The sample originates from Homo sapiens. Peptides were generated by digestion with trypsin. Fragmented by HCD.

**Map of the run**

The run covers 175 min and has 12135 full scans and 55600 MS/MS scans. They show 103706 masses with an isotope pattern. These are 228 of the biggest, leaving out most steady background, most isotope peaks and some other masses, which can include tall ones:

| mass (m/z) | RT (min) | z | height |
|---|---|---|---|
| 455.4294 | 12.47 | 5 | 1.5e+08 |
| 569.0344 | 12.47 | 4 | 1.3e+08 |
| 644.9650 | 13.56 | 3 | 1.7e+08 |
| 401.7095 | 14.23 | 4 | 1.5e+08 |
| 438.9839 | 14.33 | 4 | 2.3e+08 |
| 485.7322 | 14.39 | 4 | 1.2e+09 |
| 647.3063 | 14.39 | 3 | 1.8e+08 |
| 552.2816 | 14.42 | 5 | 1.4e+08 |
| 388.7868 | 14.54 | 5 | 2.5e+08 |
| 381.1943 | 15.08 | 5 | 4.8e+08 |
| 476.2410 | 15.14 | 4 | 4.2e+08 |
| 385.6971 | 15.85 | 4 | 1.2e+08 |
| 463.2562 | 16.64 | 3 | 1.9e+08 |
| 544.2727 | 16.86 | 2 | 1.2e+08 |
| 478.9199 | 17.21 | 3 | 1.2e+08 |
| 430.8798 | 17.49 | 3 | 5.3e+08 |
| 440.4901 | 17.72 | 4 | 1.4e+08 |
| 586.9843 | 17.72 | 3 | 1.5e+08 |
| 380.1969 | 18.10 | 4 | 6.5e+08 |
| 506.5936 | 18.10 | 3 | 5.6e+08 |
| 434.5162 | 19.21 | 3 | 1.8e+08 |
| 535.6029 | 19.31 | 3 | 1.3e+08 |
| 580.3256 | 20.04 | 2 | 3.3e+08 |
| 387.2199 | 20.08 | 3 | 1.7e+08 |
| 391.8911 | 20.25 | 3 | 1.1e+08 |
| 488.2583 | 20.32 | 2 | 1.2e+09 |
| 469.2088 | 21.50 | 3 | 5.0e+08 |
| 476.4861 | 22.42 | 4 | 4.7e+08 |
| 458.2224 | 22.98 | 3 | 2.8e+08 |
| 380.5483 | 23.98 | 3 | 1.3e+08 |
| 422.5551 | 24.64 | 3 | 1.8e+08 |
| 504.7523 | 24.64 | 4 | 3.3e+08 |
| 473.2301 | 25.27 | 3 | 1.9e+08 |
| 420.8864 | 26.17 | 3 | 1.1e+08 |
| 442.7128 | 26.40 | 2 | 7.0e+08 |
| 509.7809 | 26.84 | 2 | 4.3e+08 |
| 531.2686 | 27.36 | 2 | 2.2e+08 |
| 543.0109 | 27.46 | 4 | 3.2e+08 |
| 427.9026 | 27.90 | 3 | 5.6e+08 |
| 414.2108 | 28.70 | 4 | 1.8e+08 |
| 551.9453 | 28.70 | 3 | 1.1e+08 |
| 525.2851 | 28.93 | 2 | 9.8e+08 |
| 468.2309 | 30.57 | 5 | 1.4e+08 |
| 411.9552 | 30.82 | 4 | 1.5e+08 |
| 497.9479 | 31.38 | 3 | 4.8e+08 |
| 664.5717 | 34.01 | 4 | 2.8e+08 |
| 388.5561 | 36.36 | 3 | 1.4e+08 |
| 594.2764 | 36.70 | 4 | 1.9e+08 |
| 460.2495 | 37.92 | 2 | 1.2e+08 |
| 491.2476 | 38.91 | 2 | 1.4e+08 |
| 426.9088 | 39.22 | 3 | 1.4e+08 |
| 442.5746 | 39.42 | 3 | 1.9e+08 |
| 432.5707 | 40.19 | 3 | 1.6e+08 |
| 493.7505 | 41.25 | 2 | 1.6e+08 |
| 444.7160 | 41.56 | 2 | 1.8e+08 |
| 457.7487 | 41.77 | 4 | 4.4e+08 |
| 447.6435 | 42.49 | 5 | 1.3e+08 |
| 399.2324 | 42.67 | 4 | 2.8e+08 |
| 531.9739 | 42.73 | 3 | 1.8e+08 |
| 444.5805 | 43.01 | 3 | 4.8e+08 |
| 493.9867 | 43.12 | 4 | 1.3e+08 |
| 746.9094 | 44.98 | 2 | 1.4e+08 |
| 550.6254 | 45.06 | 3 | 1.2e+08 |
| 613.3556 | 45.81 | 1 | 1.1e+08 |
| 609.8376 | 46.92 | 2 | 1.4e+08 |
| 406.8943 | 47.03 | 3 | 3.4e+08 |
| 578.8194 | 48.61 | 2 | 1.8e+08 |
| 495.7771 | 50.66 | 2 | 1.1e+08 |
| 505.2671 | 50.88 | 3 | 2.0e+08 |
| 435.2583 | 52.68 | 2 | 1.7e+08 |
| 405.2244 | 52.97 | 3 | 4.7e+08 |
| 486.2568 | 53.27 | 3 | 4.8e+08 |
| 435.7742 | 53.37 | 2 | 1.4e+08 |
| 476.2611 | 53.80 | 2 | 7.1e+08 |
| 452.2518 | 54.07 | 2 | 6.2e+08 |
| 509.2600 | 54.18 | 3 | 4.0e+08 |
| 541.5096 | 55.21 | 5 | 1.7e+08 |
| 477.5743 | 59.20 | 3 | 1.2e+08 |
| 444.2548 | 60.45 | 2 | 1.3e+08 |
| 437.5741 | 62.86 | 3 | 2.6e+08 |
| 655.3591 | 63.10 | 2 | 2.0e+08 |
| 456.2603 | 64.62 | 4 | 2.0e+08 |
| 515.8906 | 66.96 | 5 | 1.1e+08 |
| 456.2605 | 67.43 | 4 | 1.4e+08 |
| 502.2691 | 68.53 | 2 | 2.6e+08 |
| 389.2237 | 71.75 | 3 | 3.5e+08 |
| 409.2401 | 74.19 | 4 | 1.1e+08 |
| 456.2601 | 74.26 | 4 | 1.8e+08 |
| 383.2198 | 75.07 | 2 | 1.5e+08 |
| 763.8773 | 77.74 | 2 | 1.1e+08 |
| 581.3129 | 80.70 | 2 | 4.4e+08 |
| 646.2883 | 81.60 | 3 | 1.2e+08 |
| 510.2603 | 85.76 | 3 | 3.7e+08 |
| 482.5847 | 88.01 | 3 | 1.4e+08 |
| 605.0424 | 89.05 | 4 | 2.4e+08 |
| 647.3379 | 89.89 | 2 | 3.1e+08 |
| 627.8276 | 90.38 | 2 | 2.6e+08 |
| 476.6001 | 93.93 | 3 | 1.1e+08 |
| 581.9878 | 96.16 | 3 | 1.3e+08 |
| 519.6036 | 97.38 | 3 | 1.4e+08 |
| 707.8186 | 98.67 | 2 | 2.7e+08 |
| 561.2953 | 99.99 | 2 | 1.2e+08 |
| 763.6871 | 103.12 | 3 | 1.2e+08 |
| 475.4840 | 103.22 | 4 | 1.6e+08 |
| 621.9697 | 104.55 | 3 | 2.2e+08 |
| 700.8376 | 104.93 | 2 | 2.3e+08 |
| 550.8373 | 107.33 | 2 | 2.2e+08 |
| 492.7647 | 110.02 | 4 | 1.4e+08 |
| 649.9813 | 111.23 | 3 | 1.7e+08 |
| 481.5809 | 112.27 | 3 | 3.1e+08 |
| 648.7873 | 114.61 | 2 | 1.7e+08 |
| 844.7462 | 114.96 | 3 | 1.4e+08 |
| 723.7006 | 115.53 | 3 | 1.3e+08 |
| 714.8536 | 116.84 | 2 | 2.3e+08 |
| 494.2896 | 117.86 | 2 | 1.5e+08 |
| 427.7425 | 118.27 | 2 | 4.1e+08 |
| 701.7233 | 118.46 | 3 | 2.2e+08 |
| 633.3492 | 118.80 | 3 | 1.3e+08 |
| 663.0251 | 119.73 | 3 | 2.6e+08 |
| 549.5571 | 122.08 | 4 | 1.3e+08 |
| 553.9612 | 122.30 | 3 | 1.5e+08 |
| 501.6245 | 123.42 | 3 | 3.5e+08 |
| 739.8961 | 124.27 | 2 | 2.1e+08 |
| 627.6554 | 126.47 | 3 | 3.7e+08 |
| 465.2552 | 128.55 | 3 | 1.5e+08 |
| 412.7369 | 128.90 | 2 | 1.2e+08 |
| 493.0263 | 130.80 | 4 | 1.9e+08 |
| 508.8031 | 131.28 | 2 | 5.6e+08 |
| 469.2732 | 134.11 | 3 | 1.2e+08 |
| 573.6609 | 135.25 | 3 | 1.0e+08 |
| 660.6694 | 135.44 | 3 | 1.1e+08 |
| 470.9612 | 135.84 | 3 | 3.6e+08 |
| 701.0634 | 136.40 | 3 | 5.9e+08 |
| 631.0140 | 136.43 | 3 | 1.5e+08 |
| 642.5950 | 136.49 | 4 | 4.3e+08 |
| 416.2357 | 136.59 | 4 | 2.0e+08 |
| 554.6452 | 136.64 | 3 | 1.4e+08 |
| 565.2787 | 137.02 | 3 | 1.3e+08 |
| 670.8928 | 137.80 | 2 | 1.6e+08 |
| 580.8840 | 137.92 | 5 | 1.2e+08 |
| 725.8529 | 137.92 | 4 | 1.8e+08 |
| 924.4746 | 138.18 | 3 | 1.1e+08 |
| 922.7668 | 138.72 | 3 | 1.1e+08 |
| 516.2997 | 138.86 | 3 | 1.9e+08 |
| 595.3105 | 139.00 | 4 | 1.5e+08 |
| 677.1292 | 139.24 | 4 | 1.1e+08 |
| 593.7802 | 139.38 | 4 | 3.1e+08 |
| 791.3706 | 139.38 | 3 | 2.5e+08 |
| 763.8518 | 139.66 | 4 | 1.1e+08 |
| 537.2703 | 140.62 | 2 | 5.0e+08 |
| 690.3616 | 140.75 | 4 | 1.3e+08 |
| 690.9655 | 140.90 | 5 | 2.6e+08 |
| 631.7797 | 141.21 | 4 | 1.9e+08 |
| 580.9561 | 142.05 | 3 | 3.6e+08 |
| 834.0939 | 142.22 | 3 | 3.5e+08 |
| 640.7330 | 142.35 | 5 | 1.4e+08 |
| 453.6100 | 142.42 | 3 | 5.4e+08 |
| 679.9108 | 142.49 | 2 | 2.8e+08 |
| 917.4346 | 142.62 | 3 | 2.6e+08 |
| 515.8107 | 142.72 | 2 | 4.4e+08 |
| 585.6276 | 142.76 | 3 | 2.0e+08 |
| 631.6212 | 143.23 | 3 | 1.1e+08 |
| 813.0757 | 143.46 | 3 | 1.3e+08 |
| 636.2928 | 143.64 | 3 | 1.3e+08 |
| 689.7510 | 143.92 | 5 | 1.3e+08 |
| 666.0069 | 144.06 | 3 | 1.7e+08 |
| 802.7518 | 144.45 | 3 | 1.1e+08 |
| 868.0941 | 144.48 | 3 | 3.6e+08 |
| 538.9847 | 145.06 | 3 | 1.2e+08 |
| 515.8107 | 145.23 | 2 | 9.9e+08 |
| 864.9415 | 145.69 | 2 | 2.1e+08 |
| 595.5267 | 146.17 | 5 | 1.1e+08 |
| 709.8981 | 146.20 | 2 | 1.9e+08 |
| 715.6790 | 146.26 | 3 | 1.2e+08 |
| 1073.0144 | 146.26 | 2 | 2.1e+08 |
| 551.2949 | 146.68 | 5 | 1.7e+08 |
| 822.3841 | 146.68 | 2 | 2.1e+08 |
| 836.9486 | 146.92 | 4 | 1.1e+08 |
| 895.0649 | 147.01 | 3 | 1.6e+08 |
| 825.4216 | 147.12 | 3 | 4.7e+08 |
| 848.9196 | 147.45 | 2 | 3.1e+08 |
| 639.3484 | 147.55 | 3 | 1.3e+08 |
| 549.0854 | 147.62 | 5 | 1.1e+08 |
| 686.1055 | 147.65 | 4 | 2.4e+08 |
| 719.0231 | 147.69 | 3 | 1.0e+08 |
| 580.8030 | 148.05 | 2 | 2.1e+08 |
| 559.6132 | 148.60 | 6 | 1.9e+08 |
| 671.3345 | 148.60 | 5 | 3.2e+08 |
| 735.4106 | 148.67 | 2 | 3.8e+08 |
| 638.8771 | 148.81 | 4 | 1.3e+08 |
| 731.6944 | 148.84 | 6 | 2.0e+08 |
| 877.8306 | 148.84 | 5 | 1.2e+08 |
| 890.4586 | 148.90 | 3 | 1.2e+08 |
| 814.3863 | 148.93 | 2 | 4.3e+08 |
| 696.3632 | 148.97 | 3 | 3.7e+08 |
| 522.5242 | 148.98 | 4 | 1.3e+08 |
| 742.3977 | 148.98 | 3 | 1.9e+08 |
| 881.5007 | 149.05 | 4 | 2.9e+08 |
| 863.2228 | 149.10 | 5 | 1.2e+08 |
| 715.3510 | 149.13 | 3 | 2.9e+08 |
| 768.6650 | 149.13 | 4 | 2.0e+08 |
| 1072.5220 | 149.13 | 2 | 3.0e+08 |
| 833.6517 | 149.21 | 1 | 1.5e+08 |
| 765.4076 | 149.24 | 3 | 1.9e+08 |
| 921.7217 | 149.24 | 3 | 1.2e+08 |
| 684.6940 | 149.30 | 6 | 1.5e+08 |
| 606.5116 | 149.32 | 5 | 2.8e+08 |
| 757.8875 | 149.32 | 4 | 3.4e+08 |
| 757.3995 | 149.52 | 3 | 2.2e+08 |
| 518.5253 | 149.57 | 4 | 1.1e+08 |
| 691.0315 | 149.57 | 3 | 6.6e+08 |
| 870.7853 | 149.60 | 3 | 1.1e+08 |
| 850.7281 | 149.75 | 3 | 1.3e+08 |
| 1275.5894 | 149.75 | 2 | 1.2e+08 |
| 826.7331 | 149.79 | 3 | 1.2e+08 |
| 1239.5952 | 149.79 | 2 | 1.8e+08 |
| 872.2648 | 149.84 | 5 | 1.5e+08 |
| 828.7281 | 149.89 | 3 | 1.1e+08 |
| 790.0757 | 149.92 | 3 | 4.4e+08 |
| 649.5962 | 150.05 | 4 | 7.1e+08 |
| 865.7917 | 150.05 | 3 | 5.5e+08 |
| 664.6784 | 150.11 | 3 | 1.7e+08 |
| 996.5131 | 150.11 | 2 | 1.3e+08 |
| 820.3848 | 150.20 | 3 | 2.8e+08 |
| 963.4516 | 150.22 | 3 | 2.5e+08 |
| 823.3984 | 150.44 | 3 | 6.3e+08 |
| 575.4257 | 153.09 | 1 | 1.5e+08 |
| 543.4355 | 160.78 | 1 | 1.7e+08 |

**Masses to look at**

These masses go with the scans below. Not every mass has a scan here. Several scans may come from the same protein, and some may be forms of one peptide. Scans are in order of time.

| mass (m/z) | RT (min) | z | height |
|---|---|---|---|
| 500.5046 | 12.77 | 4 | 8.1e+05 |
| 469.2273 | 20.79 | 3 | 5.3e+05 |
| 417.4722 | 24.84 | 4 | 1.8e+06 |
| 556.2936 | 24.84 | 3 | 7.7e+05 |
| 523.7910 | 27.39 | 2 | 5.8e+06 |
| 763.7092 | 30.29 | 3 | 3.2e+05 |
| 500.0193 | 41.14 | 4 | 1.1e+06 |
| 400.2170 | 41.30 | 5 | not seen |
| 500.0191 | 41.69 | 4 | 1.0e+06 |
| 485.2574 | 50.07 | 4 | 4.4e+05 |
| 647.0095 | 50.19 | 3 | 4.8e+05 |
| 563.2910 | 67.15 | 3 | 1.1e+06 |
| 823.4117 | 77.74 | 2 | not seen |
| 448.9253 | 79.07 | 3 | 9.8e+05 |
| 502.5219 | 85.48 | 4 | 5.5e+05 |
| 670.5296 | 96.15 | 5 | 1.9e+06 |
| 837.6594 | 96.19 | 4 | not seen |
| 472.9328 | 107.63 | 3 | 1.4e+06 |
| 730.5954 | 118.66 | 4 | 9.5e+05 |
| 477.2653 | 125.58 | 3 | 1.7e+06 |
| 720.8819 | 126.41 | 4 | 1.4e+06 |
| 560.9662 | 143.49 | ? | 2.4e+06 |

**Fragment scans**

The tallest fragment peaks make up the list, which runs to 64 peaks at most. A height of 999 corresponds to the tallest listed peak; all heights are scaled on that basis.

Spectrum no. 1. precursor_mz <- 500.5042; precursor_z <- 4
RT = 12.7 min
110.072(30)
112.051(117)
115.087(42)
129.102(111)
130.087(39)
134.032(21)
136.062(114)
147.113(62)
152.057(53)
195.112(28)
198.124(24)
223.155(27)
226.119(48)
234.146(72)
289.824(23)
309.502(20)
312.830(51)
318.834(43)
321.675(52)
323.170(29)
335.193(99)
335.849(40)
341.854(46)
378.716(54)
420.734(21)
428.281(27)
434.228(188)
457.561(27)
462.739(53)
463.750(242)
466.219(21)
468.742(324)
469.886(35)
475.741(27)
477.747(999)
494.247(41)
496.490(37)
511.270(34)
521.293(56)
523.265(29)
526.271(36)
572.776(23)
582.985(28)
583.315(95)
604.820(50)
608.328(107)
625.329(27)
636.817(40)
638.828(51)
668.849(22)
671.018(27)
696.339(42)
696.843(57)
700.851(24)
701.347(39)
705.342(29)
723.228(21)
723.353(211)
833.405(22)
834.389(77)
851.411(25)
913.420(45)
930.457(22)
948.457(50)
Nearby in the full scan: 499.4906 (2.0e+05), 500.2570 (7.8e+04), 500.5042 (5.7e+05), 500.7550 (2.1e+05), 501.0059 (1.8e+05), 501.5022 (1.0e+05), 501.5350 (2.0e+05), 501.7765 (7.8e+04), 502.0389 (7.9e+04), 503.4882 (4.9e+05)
Likeliest peptide: RSRQNPQSPPQDSSVTSK
Assignment confidence: almost certain
Peaks accounted for:
147.113,y1 +K
234.146,y2 +S
335.193,y3 +T
521.293,y5 +SV
608.328,y6 +S
723.353,y7 +D
851.411,y8 +Q
948.457,y9 +P
523.265,y10(2+) +P
321.675,b5(2+)
434.228,b7(2+) +PQ
289.824,b7(3+)
477.747,b8(2+) +S
318.834,b8(3+)
526.271,b9(2+) +P
638.828,b11(2+) +PQ
696.339,b12(2+) +D
129.102,y1-H2O
130.087,y1-NH3
705.342,y7-H2O
833.405,y8-H2O
834.389,y8-NH3
930.457,y9-H2O
466.219,y9-NH3(2+)
511.270,b4-NH3
468.742,b8-H2O(2+)
195.112,internal PP
198.124,internal PQ-CO
226.119,internal PQ
323.170,internal PPQ
696.843,b12(2+) iso1

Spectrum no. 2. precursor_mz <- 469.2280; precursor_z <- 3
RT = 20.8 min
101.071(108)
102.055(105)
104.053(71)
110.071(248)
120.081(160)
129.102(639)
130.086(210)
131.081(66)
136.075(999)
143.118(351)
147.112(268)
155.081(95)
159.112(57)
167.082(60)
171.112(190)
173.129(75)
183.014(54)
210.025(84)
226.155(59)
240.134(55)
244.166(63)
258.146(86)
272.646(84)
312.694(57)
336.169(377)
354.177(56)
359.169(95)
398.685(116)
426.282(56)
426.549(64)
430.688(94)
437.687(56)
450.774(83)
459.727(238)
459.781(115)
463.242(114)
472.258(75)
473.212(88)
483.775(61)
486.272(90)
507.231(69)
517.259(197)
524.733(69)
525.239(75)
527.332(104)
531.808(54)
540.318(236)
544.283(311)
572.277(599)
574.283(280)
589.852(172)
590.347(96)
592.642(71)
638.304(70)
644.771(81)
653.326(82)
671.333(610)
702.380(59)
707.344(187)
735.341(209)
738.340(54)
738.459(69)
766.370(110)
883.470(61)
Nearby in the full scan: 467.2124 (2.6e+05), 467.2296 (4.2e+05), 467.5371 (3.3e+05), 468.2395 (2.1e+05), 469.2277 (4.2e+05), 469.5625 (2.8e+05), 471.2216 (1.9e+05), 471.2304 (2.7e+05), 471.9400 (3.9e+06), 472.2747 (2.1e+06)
Likeliest peptide: SRN(deam)GGVYPGPSGEK
Assignment confidence: highly likely
Peaks accounted for:
147.112,y1 +K
517.259,y5
574.283,y6 +G
671.333,y7 +P
336.169,y7(2+)
359.169,b3 +SRN(deam)
473.212,b5 +GG
572.277,b6 +V
735.341,b7 +Y
129.102,y1-H2O
130.086,y1-NH3
258.146,y2-H2O
653.326,y7-H2O
544.283,a6
707.344,a7
155.081,internal PG
102.055,immonium E
136.075,immonium Y

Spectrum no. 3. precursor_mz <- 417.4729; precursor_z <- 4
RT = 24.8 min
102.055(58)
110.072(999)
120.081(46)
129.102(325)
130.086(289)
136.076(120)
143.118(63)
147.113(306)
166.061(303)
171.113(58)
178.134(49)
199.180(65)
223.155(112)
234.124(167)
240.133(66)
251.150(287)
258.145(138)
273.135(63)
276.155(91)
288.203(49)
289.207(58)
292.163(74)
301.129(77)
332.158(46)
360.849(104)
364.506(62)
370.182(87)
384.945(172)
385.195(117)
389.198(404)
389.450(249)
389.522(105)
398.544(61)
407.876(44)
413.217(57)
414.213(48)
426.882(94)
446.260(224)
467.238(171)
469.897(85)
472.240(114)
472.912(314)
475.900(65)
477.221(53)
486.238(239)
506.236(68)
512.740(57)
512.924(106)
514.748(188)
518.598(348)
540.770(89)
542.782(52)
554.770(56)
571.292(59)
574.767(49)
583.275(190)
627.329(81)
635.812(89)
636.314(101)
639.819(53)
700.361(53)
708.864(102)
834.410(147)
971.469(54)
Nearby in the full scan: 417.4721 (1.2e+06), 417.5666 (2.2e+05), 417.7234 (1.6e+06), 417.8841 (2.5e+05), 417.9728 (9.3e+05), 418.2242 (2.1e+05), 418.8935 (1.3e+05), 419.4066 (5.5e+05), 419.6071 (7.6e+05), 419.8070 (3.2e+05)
Likeliest peptide: IHYIRTEGNHGLEK
Assignment confidence: almost certain
Peaks accounted for:
147.113,y1 +K
276.155,y2 +E
446.260,y4 +GL
292.163,y5(2+) +H
627.329,y11(2+)
708.864,y12(2+) +Y
472.912,y12(3+)
518.598,y13(3+) +H
389.198,y13(4+)
251.150,b2 +IH
414.213,b3 +Y
542.782,b9(2+)
407.876,b10(3+) +H
639.819,b11(2+) +G
426.882,b11(3+)
129.102,y1-H2O
130.086,y1-NH3
258.145,y2-H2O
223.155,a2
413.217,prec-NH3(4+)
143.118,internal GL-CO
171.113,internal GL
273.135,internal HY-CO
301.129,internal HY
102.055,immonium E
110.072,immonium H
136.076,immonium Y
389.450,y13(4+) iso1

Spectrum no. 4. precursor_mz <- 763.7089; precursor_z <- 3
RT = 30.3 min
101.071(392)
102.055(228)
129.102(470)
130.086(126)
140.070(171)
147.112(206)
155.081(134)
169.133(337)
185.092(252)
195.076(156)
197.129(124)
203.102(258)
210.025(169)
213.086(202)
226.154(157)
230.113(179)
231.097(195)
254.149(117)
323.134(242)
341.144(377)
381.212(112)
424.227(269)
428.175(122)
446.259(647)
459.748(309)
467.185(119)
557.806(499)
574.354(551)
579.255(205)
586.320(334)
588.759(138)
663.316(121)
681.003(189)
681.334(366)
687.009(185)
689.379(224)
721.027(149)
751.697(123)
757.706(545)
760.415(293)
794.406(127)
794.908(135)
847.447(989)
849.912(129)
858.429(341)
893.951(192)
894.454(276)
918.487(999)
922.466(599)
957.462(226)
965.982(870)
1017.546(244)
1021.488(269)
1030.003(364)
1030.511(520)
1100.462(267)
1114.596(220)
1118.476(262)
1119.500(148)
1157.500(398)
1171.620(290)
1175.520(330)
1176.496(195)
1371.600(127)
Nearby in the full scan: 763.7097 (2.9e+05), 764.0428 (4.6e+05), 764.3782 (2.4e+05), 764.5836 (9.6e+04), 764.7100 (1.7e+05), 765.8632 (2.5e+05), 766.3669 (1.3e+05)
Likeliest peptide: ETQSGAQREMGPVASADKPTTK
Assignment confidence: almost certain
Peaks accounted for:
147.112,y1 +K
446.259,y4 +PTT
574.354,y5 +K
689.379,y6 +D
760.415,y7 +A
847.447,y8 +S
424.227,y8(2+)
918.487,y9 +A
459.748,y9(2+)
1017.546,y10 +V
1114.596,y11 +P
557.806,y11(2+)
1171.620,y12 +G
586.320,y12(2+)
794.406,y15(2+) +REM
858.429,y16(2+) +Q
893.951,y17(2+) +A
922.466,y18(2+) +G
965.982,y19(2+) +S
1030.003,y20(2+) +Q
687.009,y20(3+)
231.097,b2 +ET
1118.476,b10
1175.520,b11 +G
1371.600,b13 +PV
1021.488,b20(2+)
129.102,y1-H2O
130.086,y1-NH3
849.912,y16-NH3(2+)
957.462,y19-NH3(2+)
213.086,b2-H2O
341.144,b3-H2O
428.175,b4-H2O
1100.462,b10-H2O
1157.500,b11-H2O
579.255,b11-H2O(2+)
102.055,a1
203.102,a2
757.706,prec-H2O(3+)
155.081,internal GP
169.133,internal PV-CO
197.129,internal PV
226.154,internal KP
230.113,internal TQ
254.149,internal GPV
101.071,immonium Q
794.908,y15(2+) iso1
894.454,y17(2+) iso1
1030.511,y20(2+) iso1

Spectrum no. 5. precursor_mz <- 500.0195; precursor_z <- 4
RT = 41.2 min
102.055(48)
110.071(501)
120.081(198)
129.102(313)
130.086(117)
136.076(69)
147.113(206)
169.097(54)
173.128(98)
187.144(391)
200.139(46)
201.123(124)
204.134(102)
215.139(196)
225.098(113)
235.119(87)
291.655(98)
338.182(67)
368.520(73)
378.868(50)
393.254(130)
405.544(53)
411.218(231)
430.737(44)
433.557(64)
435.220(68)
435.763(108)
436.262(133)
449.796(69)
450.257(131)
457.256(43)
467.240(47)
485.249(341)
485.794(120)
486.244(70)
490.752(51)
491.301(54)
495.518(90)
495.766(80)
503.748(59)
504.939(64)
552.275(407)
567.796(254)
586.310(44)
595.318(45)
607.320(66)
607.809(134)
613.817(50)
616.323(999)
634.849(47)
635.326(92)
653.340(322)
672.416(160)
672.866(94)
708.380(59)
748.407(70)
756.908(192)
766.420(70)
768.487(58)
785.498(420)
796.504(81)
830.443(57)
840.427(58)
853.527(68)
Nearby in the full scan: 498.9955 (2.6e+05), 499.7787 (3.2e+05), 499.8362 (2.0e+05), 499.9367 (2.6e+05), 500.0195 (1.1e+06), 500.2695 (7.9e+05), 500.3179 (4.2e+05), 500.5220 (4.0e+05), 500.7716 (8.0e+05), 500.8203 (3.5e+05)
Likeliest peptide: HSIFPALPHHGQERRSK
Assignment confidence: almost certain
Peaks accounted for:
147.113,y1 +K
430.737,y7(2+)
567.796,y9(2+) +HH
378.868,y9(3+)
616.323,y10(2+) +P
411.218,y10(3+)
672.866,y11(2+) +L
708.380,y12(2+) +A
756.908,y13(2+) +P
504.939,y13(3+)
830.443,y14(2+) +F
225.098,b2 +HS
338.182,b3 +I
485.249,b4 +F
291.655,b5(2+) +P
653.340,b6 +A
766.420,b7 +L
129.102,y1-H2O
130.086,y1-NH3
490.752,y8-NH3(2+)
607.320,y10-H2O(2+)
607.809,y10-NH3(2+)
467.240,b4-H2O
635.326,b6-H2O
748.407,b7-H2O
457.256,a4
495.518,prec-H2O(4+)
495.766,prec-NH3(4+)
169.097,internal PA
173.128,internal SI-CO
201.123,internal SI
235.119,internal PH
102.055,immonium E
110.071,immonium H
120.081,immonium F
Probable co-eluting peptide: TLLARQIGK [z=2] - y2 204.134, b2 215.139, y6 672.416, y7 785.498, b7 796.504, b8 853.527

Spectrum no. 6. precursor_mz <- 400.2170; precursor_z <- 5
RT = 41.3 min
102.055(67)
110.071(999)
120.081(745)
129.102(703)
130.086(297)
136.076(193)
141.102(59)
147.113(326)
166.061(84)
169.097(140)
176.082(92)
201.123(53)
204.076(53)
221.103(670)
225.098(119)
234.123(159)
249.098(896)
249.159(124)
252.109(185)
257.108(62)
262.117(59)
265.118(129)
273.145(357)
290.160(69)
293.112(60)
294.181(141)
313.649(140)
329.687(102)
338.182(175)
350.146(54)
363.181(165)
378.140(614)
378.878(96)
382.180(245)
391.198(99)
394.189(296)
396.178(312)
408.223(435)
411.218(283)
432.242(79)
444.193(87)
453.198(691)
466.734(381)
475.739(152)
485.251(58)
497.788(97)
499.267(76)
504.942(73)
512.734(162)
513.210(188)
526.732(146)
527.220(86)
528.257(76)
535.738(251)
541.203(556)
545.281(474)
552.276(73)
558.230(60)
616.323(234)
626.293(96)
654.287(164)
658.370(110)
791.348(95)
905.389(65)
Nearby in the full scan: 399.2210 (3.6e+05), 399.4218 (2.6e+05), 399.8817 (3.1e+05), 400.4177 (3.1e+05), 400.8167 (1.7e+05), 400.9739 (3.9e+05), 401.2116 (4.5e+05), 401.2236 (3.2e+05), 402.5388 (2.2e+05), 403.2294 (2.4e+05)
Same neutral mass as scan 5, at another charge and at about the same time. Recurring here: that scan's b2, b3, b4, y1, y10(2+), y10(3+) and y13(3+).
Likeliest peptide: HSIFPALPHHGQERRSK
Assignment confidence: highly likely
Peaks accounted for:
147.113,y1 +K
499.267,y8(2+)
616.323,y10(2+) +PH
411.218,y10(3+)
504.942,y13(3+) +PAL
225.098,b2 +HS
338.182,b3 +I
485.251,b4 +F
432.242,b8(2+)
129.102,y1-H2O
130.086,y1-NH3
329.687,y5-NH3(2+)
234.123,b4-H2O(2+)
102.055,immonium E
110.071,immonium H
120.081,immonium F

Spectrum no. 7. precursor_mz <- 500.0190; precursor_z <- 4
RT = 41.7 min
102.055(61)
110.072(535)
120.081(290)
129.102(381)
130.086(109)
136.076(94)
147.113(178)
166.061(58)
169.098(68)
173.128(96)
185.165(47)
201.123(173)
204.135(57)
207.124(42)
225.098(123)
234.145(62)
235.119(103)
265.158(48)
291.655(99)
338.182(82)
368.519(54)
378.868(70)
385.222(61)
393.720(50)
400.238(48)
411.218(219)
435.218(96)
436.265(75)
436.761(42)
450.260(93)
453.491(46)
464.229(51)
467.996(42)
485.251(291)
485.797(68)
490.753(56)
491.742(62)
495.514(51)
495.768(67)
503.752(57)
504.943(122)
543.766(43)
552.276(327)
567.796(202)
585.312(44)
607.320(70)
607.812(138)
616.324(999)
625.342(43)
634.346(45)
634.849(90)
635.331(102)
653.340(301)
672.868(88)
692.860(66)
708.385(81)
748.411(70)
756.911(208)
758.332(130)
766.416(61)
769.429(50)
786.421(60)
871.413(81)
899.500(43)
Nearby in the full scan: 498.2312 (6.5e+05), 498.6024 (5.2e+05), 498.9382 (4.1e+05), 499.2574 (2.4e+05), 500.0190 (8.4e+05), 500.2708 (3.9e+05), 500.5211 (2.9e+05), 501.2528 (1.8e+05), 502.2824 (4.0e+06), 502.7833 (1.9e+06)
Same neutral mass as scan 6, in a different charge state and at about the same time. Shared peaks include that scan's b2, b3, b4, y1, y10(2+), y10(3+) and y13(3+).
Likeliest peptide: HSIFPALPHHGQERRSK
Assignment confidence: almost certain
Peaks accounted for:
147.113,y1 +K
234.145,y2 +S
567.796,y9(2+)
378.868,y9(3+)
616.324,y10(2+) +P
411.218,y10(3+)
672.868,y11(2+) +L
708.385,y12(2+) +A
756.911,y13(2+) +P
504.943,y13(3+)
225.098,b2 +HS
338.182,b3 +I
485.251,b4 +F
291.655,b5(2+) +P
653.340,b6 +A
129.102,y1-H2O
130.086,y1-NH3
786.421,y6-NH3
490.753,y8-NH3(2+)
607.320,y10-H2O(2+)
607.812,y10-NH3(2+)
635.331,b6-H2O
748.411,b7-H2O
625.342,a6
495.514,prec-H2O(4+)
495.768,prec-NH3(4+)
169.098,internal PA
173.128,internal SI-CO
201.123,internal SI
207.124,internal PH-CO
235.119,internal PH
400.238,internal RRS
102.055,immonium E
110.072,immonium H
120.081,immonium F

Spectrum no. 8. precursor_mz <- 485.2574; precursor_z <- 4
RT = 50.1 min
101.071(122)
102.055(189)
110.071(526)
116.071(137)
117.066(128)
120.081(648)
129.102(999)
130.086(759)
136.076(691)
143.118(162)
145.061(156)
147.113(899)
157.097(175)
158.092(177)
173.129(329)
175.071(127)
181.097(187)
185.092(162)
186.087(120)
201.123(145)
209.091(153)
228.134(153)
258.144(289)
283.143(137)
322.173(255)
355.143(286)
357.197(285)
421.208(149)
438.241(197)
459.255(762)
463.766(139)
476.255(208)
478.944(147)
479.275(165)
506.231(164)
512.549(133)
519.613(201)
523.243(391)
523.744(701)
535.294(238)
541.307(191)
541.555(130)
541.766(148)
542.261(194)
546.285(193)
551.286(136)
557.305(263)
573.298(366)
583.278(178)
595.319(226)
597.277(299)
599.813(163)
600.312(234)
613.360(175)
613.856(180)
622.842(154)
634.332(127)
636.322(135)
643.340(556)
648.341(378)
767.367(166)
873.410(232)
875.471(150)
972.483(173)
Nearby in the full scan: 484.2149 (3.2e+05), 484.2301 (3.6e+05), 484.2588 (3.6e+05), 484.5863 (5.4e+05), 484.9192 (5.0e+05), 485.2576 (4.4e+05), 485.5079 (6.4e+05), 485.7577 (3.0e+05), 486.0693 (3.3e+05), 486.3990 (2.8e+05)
Likeliest peptide: SGLAFRKDPPPEPSPSQK
Assignment confidence: almost certain
Peaks accounted for:
147.113,y1 +K
459.255,y4 +PSQ
546.285,y5 +S
643.340,y6 +P
322.173,y6(2+)
145.061,b2 +SG
258.144,b3 +L
875.471,b8
438.241,b8(2+)
535.294,b10(2+) +PP
357.197,b10(3+)
648.341,b12(2+) +PE
129.102,y1-H2O
130.086,y1-NH3
117.066,a2
421.208,internal PPPE
101.071,immonium Q
102.055,immonium E
120.081,immonium F

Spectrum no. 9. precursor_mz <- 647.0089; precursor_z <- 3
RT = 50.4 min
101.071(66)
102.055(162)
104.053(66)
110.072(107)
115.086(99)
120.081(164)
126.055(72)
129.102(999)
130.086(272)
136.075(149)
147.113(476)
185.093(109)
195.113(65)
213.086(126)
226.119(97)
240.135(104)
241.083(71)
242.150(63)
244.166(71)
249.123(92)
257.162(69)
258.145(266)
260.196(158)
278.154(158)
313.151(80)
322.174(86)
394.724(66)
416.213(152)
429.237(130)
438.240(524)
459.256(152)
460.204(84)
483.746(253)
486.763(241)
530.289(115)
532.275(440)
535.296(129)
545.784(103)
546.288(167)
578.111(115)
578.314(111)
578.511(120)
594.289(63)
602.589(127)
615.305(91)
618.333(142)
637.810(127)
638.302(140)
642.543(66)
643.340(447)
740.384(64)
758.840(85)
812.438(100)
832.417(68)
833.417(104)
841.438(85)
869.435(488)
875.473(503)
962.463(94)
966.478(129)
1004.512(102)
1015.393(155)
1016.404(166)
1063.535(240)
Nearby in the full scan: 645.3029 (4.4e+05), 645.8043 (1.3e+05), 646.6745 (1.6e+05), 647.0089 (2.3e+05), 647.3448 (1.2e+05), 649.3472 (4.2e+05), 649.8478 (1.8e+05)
Likeliest peptide: SGLAFRKDPPPEPSPSQK with an M+1 precursor
Assignment confidence: almost certain
Peaks accounted for:
147.113,y1 +K
459.256,y4 +PSQ
546.288,y5 +S
643.340,y6 +P
322.174,y6(2+)
869.435,y8 +PE
966.478,y9 +P
483.746,y9(2+)
1063.535,y10 +P
532.275,y10(2+)
258.145,b3 +SGL
875.473,b8
438.240,b8(2+)
486.763,b9(2+) +P
535.296,b10(2+) +P
740.384,b14(2+)
832.417,b16(2+) +PS
129.102,y1-H2O
130.086,y1-NH3
257.162,y2-H2O
240.135,b3-H2O
429.237,b8-H2O(2+)
185.093,internal PS
195.113,internal PP
213.086,internal DP
242.150,internal GLA
313.151,internal PSQ
101.071,immonium Q
102.055,immonium E
120.081,immonium F

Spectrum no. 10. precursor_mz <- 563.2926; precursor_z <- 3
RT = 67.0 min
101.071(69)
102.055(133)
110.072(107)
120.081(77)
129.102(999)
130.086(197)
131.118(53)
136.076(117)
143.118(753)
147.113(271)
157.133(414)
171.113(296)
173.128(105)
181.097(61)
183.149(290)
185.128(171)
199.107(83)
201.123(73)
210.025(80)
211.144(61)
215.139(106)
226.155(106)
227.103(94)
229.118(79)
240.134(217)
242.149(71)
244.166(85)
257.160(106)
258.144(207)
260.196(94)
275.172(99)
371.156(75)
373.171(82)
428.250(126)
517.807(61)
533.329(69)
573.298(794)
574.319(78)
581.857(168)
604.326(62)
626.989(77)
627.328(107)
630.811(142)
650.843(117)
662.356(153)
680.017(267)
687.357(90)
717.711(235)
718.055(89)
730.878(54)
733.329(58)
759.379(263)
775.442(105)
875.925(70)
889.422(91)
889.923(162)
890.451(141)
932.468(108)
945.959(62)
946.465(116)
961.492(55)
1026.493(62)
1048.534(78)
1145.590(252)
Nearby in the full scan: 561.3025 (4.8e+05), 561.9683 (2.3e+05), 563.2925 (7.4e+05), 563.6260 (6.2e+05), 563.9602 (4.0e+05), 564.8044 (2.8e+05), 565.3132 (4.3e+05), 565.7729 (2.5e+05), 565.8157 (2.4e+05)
Likeliest peptide: AVGSLDPSADLSSQRGK
Assignment confidence: almost certain
Peaks accounted for:
147.113,y1 +K
662.356,y6
775.442,y7 +L
1048.534,y10 +SAD
1145.590,y11 +P
573.298,y11(2+)
630.811,y12(2+) +D
687.357,y13(2+) +L
730.878,y14(2+) +S
759.379,y15(2+) +G
171.113,b2 +AV
428.250,b5 +GSL
129.102,y1-H2O
130.086,y1-NH3
143.118,a2
240.134,internal GSL-H2O
258.144,internal GSL
371.156,internal DPSA
373.171,internal GSLD
101.071,immonium Q

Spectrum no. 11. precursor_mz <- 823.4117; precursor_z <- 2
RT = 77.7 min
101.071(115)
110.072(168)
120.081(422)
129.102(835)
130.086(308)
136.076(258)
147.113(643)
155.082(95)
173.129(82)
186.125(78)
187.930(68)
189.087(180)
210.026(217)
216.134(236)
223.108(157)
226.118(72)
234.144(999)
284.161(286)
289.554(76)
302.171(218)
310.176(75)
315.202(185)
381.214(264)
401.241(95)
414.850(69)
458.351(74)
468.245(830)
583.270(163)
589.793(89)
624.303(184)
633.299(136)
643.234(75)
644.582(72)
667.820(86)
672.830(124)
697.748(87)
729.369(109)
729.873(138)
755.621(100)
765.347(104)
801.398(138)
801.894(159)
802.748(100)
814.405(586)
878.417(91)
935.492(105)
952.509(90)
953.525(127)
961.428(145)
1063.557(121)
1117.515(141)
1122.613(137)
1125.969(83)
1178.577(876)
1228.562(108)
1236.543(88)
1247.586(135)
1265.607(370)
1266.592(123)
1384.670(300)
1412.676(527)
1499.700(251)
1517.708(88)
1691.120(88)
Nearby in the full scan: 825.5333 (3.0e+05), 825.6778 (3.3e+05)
Likeliest peptide: TSLVQRYSQDSFSK
Assignment confidence: almost certain
Peaks accounted for:
147.113,y1 +K
234.144,y2 +S
381.214,y3 +F
468.245,y4 +S
583.270,y5 +D
961.428,y8 +YSQ
1117.515,y9 +R
672.830,y11(2+) +VQ
729.369,y12(2+) +L
189.087,b2 +TS
302.171,b3 +L
401.241,b4 +V
935.492,b8
1063.557,b9 +Q
1178.577,b10 +D
589.793,b10(2+)
1265.607,b11 +S
633.299,b11(2+)
1412.676,b12 +F
1499.700,b13 +S
129.102,y1-H2O
130.086,y1-NH3
216.134,y2-H2O
1228.562,y10-NH3
284.161,b3-H2O
1247.586,b11-H2O
624.303,b11-H2O(2+)
814.405,prec-H2O(2+)
101.071,immonium Q
120.081,immonium F
136.076,immonium Y
729.873,y12(2+) iso1

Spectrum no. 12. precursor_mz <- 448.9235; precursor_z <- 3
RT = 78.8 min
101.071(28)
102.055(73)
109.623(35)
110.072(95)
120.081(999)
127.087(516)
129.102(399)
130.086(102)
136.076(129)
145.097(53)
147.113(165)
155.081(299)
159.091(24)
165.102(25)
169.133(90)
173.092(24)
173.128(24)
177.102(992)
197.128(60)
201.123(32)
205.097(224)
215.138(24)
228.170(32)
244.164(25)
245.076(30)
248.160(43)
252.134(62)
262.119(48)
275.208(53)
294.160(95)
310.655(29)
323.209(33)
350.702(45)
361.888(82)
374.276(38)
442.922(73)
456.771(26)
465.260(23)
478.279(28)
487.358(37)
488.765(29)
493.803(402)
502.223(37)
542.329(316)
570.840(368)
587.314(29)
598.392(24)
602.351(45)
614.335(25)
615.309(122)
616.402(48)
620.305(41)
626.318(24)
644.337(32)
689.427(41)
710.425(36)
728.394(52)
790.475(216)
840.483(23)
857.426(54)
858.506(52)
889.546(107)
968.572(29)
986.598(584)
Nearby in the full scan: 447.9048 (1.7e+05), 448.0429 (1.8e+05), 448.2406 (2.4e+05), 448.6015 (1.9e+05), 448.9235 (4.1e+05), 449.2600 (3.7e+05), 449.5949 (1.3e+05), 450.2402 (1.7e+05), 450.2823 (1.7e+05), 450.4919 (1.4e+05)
Likeliest peptide: GFGPPVTTRIATK
Assignment confidence: highly likely
Peaks accounted for:
147.113,y1 +K
248.160,y2 +T
689.427,y6
790.475,y7 +T
889.546,y8 +V
986.598,y9 +P
493.803,y9(2+)
542.329,y10(2+) +P
361.888,y10(3+)
570.840,y11(2+) +G
205.097,b2 +GF
262.119,b3 +G
129.102,y1-H2O
130.086,y1-NH3
177.102,a2
442.922,prec-H2O(3+)
127.087,internal GP-CO
145.097,internal AT-CO
155.081,internal GP
169.133,internal PV-CO
173.092,internal AT
173.128,internal VT-CO
197.128,internal PV
201.123,internal VT
252.134,internal GPP
120.081,immonium F

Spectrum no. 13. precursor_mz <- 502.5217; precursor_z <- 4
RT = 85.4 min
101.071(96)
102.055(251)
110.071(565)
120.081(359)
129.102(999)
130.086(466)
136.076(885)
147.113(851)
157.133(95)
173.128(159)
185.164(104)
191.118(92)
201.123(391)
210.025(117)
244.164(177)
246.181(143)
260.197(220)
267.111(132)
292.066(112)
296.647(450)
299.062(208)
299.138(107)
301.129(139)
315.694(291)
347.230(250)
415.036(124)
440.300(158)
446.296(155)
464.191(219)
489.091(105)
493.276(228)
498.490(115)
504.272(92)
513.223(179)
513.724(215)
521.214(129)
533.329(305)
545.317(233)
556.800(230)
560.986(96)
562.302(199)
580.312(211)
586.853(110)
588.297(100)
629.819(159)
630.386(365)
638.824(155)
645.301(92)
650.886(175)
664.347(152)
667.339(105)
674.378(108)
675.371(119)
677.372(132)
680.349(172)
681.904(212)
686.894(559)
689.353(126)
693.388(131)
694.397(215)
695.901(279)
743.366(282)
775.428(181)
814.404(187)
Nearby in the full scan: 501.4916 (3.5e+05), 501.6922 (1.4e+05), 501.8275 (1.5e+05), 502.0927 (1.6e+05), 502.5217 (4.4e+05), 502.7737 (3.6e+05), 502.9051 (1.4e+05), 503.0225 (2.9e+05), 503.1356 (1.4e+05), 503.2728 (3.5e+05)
Likeliest peptide: YYHGVSGALRATTPSVTVK
Assignment confidence: almost certain
Peaks accounted for:
147.113,y1 +K
246.181,y2 +V
347.230,y3 +T
446.296,y4 +V
533.329,y5 +S
630.386,y6 +P
315.694,y6(2+)
586.853,y11(2+)
650.886,y13(2+) +GA
694.397,y14(2+) +S
560.986,y17(3+) +HGV
464.191,b3 +YYH
521.214,b4 +G
588.297,b11(2+)
638.824,b12(2+) +T
689.353,b13(2+) +T
129.102,y1-H2O
130.086,y1-NH3
629.819,b12-H2O(2+)
680.349,b13-H2O(2+)
299.138,a2
173.128,internal VT-CO
201.123,internal VT
301.129,internal YH
110.071,immonium H
136.076,immonium Y

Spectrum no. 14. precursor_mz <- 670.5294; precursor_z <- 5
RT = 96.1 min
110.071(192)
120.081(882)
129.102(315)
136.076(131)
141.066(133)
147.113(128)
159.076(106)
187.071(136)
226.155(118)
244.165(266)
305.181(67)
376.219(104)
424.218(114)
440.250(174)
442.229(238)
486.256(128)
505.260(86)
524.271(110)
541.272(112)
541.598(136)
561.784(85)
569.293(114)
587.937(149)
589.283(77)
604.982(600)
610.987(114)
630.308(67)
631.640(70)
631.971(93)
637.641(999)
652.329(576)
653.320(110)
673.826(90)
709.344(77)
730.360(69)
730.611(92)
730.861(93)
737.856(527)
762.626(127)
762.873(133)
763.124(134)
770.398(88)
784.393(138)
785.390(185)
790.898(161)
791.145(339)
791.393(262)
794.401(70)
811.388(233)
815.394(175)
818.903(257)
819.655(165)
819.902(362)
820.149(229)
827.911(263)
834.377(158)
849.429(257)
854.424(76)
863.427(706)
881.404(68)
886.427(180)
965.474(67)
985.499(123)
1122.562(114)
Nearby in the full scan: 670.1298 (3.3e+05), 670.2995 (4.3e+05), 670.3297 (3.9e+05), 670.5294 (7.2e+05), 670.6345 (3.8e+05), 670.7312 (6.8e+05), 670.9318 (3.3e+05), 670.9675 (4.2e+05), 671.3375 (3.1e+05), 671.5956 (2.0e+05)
Likeliest peptide: ADLESQRQVPRSEASAFGASHHVAYFEASAK with an M+2 precursor
Assignment confidence: almost certain
Peaks accounted for:
147.113,y1 +K
305.181,y3 +SA
376.219,y4 +A
505.260,y5 +E
652.329,y6 +F
815.394,y7 +Y
886.427,y8 +A
985.499,y9 +V
1122.562,y10 +H
561.784,y10(2+)
630.308,y11(2+) +H
673.826,y12(2+) +S
709.344,y13(2+) +A
737.856,y14(2+) +G
811.388,y15(2+) +F
187.071,b2 +AD
784.393,b14(2+)
827.911,b15(2+) +S
863.427,b16(2+) +A
965.474,b18(2+) +FG
129.102,y1-H2O
818.903,b15-H2O(2+)
854.424,b16-H2O(2+)
159.076,a2
541.272,internal PRSEA
110.071,immonium H
120.081,immonium F
136.076,immonium Y

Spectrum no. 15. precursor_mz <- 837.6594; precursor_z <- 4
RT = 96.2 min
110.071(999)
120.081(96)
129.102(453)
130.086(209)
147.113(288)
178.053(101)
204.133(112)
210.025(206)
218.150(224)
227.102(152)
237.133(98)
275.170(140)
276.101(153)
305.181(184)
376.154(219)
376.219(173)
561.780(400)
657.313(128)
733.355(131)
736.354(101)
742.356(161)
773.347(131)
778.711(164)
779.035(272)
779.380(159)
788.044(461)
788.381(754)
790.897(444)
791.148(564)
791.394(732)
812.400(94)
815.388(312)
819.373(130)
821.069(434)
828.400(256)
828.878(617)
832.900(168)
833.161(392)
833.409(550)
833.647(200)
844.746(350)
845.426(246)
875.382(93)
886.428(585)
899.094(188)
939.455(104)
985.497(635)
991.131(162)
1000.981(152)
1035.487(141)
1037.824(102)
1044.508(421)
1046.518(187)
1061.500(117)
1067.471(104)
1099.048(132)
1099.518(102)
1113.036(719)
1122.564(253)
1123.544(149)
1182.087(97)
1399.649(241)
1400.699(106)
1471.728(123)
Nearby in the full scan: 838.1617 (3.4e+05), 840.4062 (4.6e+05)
Likeliest peptide: ADLESQRQVPRSEASAFGASHHVAYFEASAK with an M+1 precursor
Assignment confidence: highly likely
Peaks accounted for:
147.113,y1 +K
218.150,y2 +A
305.181,y3 +S
376.219,y4 +A
815.388,y7 +YFE
886.428,y8 +A
985.497,y9 +V
1122.564,y10 +H
561.780,y10(2+)
790.897,y29(4+)
1000.981,b19(2+)
1044.508,b20(2+) +S
1113.036,b21(2+) +H
742.356,b21(3+)
788.044,b22(3+) +H
821.069,b23(3+) +V
844.746,b24(3+) +A
899.094,b25(3+) +Y
991.131,b27(3+) +FE
129.102,y1-H2O
130.086,y1-NH3
832.900,prec-H2O(4+)
833.161,prec-NH3(4+)
237.133,internal HV
110.071,immonium H
120.081,immonium F
788.381,b22(3+) iso1
791.148,y29(4+) iso1
791.394,y29(4+) iso2
833.409,prec-NH3(4+) iso1

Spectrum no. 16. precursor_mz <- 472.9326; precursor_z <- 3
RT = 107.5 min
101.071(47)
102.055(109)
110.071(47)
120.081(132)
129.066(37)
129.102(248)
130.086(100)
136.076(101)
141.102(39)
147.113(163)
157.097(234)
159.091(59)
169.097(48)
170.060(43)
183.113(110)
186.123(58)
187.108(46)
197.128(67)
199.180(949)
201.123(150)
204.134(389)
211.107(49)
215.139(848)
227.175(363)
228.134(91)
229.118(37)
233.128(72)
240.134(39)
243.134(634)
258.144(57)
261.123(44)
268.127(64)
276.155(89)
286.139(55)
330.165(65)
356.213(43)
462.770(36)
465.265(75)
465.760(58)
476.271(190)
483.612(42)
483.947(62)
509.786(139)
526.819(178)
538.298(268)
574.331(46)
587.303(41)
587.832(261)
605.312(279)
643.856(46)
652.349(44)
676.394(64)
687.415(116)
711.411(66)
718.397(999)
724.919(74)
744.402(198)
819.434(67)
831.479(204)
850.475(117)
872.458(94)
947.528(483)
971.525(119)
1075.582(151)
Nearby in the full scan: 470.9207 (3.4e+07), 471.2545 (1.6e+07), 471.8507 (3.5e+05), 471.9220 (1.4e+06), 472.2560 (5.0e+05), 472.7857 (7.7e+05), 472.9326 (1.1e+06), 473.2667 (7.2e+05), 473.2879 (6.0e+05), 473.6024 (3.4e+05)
Likeliest peptide: LEVGAPYLRVDGK
Assignment confidence: almost certain
Peaks accounted for:
147.113,y1 +K
204.134,y2 +G
574.331,y5 +RVD
687.415,y6 +L
850.475,y7 +Y
947.528,y8 +P
509.786,y9(2+) +A
1075.582,y10 +G
538.298,y10(2+)
587.832,y11(2+) +V
652.349,y12(2+) +E
243.134,b2 +LE
129.102,y1-H2O
130.086,y1-NH3
186.123,y2-H2O
187.108,y2-NH3
465.265,y8-H2O(2+)
465.760,y8-NH3(2+)
215.139,a2
228.134,internal VGA
268.127,internal EVG-H2O
286.139,internal EVG
744.402,internal PYLRVD
102.055,immonium E
136.076,immonium Y

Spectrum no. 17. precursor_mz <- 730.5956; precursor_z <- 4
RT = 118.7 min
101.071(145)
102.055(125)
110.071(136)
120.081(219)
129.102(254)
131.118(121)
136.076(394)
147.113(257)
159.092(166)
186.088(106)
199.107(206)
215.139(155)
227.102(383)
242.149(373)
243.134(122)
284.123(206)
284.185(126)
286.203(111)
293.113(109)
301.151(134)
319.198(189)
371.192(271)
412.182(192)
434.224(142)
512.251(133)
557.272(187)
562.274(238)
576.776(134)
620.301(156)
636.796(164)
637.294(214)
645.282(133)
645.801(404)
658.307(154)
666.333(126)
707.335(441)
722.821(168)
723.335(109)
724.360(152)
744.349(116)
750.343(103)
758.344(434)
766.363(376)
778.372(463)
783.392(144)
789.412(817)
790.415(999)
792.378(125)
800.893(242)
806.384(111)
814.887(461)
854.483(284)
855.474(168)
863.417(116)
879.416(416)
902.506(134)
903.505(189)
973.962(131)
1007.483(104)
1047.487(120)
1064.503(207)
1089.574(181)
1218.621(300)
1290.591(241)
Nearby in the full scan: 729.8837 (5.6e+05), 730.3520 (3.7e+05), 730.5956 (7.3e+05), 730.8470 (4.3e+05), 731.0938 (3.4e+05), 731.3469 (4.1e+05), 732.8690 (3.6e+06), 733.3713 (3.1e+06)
Likeliest peptide: RGQGYGFKEEYEALPEGQTASWDTAK with an M+1 precursor
Assignment confidence: almost certain
Peaks accounted for:
147.113,y1 +K
319.198,y3 +TA
434.224,y4 +D
620.301,y5 +W
707.335,y6 +S
778.372,y7 +A
879.416,y8 +T
1007.483,y9 +Q
1064.503,y10 +G
1290.591,y12 +PE
645.801,y12(2+)
562.274,b5
766.363,b7 +GF
512.251,b9(2+) +KE
576.776,b10(2+) +E
658.307,b11(2+) +Y
722.821,b12(2+) +E
758.344,b13(2+) +A
814.887,b14(2+) +L
863.417,b15(2+) +P
129.102,y1-H2O
1047.487,y10-NH3
636.796,y12-H2O(2+)
637.294,y12-NH3(2+)
806.384,b14-NH3(2+)
186.088,internal GQ
199.107,internal PE-CO
227.102,internal PE
284.123,internal PEG
293.113,internal EY
301.151,internal QTA
412.182,internal PEGQ
101.071,immonium Q
102.055,immonium E
120.081,immonium F
136.076,immonium Y
159.092,immonium W

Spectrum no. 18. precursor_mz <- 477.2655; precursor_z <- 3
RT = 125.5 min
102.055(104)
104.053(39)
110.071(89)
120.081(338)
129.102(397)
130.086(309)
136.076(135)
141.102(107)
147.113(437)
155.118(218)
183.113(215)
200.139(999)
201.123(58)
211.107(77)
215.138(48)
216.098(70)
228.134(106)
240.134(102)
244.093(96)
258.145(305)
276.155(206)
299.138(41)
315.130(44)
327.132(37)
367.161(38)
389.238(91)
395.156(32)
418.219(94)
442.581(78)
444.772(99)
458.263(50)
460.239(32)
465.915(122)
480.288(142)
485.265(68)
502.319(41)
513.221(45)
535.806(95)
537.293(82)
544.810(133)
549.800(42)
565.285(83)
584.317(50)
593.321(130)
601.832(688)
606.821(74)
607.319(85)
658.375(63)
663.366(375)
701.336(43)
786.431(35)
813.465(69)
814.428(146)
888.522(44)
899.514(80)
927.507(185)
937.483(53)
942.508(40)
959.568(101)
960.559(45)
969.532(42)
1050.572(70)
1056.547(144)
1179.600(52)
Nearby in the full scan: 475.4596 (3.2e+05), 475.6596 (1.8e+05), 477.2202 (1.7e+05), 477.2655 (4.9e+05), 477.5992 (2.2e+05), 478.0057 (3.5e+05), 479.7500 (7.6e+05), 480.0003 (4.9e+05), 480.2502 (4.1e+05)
Likeliest peptide: NINEAMRVLIEK
Assignment confidence: almost certain
Peaks accounted for:
147.113,y1 +K
276.155,y2 +E
389.238,y3 +I
502.319,y4 +L
444.772,y7(2+) +MRV
959.568,y8 +A
480.288,y8(2+)
544.810,y9(2+) +E
601.832,y10(2+) +N
658.375,y11(2+) +I
228.134,b2 +NI
129.102,y1-H2O
130.086,y1-NH3
258.145,y2-H2O
535.806,y9-H2O(2+)
593.321,y10-NH3(2+)
211.107,b2-NH3
200.139,a2
216.098,internal NE-CO
244.093,internal NE
315.130,internal NEA
102.055,immonium E
104.053,immonium M

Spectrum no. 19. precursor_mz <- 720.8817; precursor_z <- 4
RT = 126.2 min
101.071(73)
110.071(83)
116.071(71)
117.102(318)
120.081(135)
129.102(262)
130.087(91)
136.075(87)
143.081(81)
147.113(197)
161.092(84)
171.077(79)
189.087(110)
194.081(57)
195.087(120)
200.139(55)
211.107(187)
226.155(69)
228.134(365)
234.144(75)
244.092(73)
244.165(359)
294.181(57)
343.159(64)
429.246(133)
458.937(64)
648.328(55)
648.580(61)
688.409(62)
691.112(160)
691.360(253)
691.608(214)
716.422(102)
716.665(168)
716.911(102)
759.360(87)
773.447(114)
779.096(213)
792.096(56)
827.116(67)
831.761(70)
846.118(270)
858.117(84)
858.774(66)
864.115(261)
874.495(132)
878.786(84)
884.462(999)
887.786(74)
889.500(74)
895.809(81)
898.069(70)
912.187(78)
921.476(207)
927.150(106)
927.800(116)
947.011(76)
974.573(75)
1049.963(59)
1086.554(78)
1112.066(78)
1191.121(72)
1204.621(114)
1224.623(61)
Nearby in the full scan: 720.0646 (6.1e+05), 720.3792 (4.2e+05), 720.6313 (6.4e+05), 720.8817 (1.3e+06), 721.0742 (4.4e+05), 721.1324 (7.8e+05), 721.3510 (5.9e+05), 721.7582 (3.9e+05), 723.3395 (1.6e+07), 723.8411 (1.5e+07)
Likeliest peptide: VQDGGSPPRASSALLRVTVLDTNDNAPK with an M+2 precursor
Assignment confidence: highly likely
Peaks accounted for:
147.113,y1 +K
244.165,y2 +P
429.246,y4 +NA
759.360,y7 +TND
1086.554,y10 +VLD
827.116,y24(3+)
846.118,y25(3+) +G
884.462,y26(3+) +D
927.150,y27(3+) +Q
228.134,b2 +VQ
343.159,b3 +D
129.102,y1-H2O
130.087,y1-NH3
226.155,y2-H2O
211.107,b2-NH3
200.139,a2
101.071,immonium Q

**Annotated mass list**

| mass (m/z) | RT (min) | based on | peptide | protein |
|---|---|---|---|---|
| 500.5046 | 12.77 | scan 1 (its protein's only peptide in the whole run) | RSRQNPQSPPQDSSVTSK | HDAC6 (rests on one peptide) |
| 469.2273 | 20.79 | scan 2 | SRN(deam)GGVYPGPSGEK | KCNQ2 (or a close relative) |
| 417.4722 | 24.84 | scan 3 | IHYIRTEGNHGLEK | HECW1 |
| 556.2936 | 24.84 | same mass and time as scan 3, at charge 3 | IHYIRTEGNHGLEK | HECW1 |
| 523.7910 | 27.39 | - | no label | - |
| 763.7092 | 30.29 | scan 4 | ETQSGAQREMGPVASADKPTTK | PTPRT |
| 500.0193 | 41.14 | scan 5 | HSIFPALPHHGQERRSK | HECW1 |
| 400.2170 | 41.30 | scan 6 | HSIFPALPHHGQERRSK | HECW1 |
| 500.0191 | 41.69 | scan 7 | HSIFPALPHHGQERRSK | HECW1 |
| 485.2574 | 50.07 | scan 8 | SGLAFRKDPPPEPSPSQK | KCNQ2 (or a close relative) |
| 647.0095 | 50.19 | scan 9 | SGLAFRKDPPPEPSPSQK with an M+1 precursor | KCNQ2 (or a close relative) |
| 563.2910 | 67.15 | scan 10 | AVGSLDPSADLSSQRGK | PTPRT |
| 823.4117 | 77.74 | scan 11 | TSLVQRYSQDSFSK | RAB29 |
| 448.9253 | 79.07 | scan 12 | GFGPPVTTRIATK | PTPRT |
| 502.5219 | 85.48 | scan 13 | YYHGVSGALRATTPSVTVK | HECW1 |
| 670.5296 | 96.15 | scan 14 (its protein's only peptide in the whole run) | ADLESQRQVPRSEASAFGASHHVAYFEASAK with an M+2 precursor | RRAS (rests on one peptide) |
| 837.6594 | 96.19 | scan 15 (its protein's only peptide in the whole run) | ADLESQRQVPRSEASAFGASHHVAYFEASAK with an M+1 precursor | RRAS (rests on one peptide) |
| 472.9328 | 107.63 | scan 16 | LEVGAPYLRVDGK | PCDH1 |
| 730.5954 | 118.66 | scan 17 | RGQGYGFKEEYEALPEGQTASWDTAK with an M+1 precursor | PTPRT |
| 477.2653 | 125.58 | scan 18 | NINEAMRVLIEK | RAB29 |
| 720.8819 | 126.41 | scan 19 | VQDGGSPPRASSALLRVTVLDTNDNAPK with an M+2 precursor | PCDH1 |
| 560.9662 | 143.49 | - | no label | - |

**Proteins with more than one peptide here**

- Scans 2, 8 and 9: 2 peptides of Isoform 2 of Potassium voltage-gated channel subfamily KQT member 2 (KCNQ2, O43526-2). These scans cover residues 5-18 and 401-418 of its 854 residues. Each could also come from a close relative.
- Scans 3, 5, 6, 7 and 13: 3 peptides of E3 ubiquitin-protein ligase HECW1 (HECW1, Q76N89). These scans cover residues 162-180, 238-254 and 1149-1162 of its 1606 residues.
- Scans 4, 10, 12 and 17: 4 peptides of Receptor-type tyrosine-protein phosphatase T (PTPRT, O14522). These scans cover residues 525-541, 573-585, 789-810 and 883-908 of its 1441 residues.
- Scans 11 and 18: 2 peptides of Ras-related protein Rab-7L1 (RAB29, O14966). These scans cover residues 21-34 and 161-172 of its 203 residues.
- Scans 16 and 19: 2 peptides of Protocadherin-1 (PCDH1, Q08174). These scans cover residues 92-104 and 252-279 of its 1060 residues.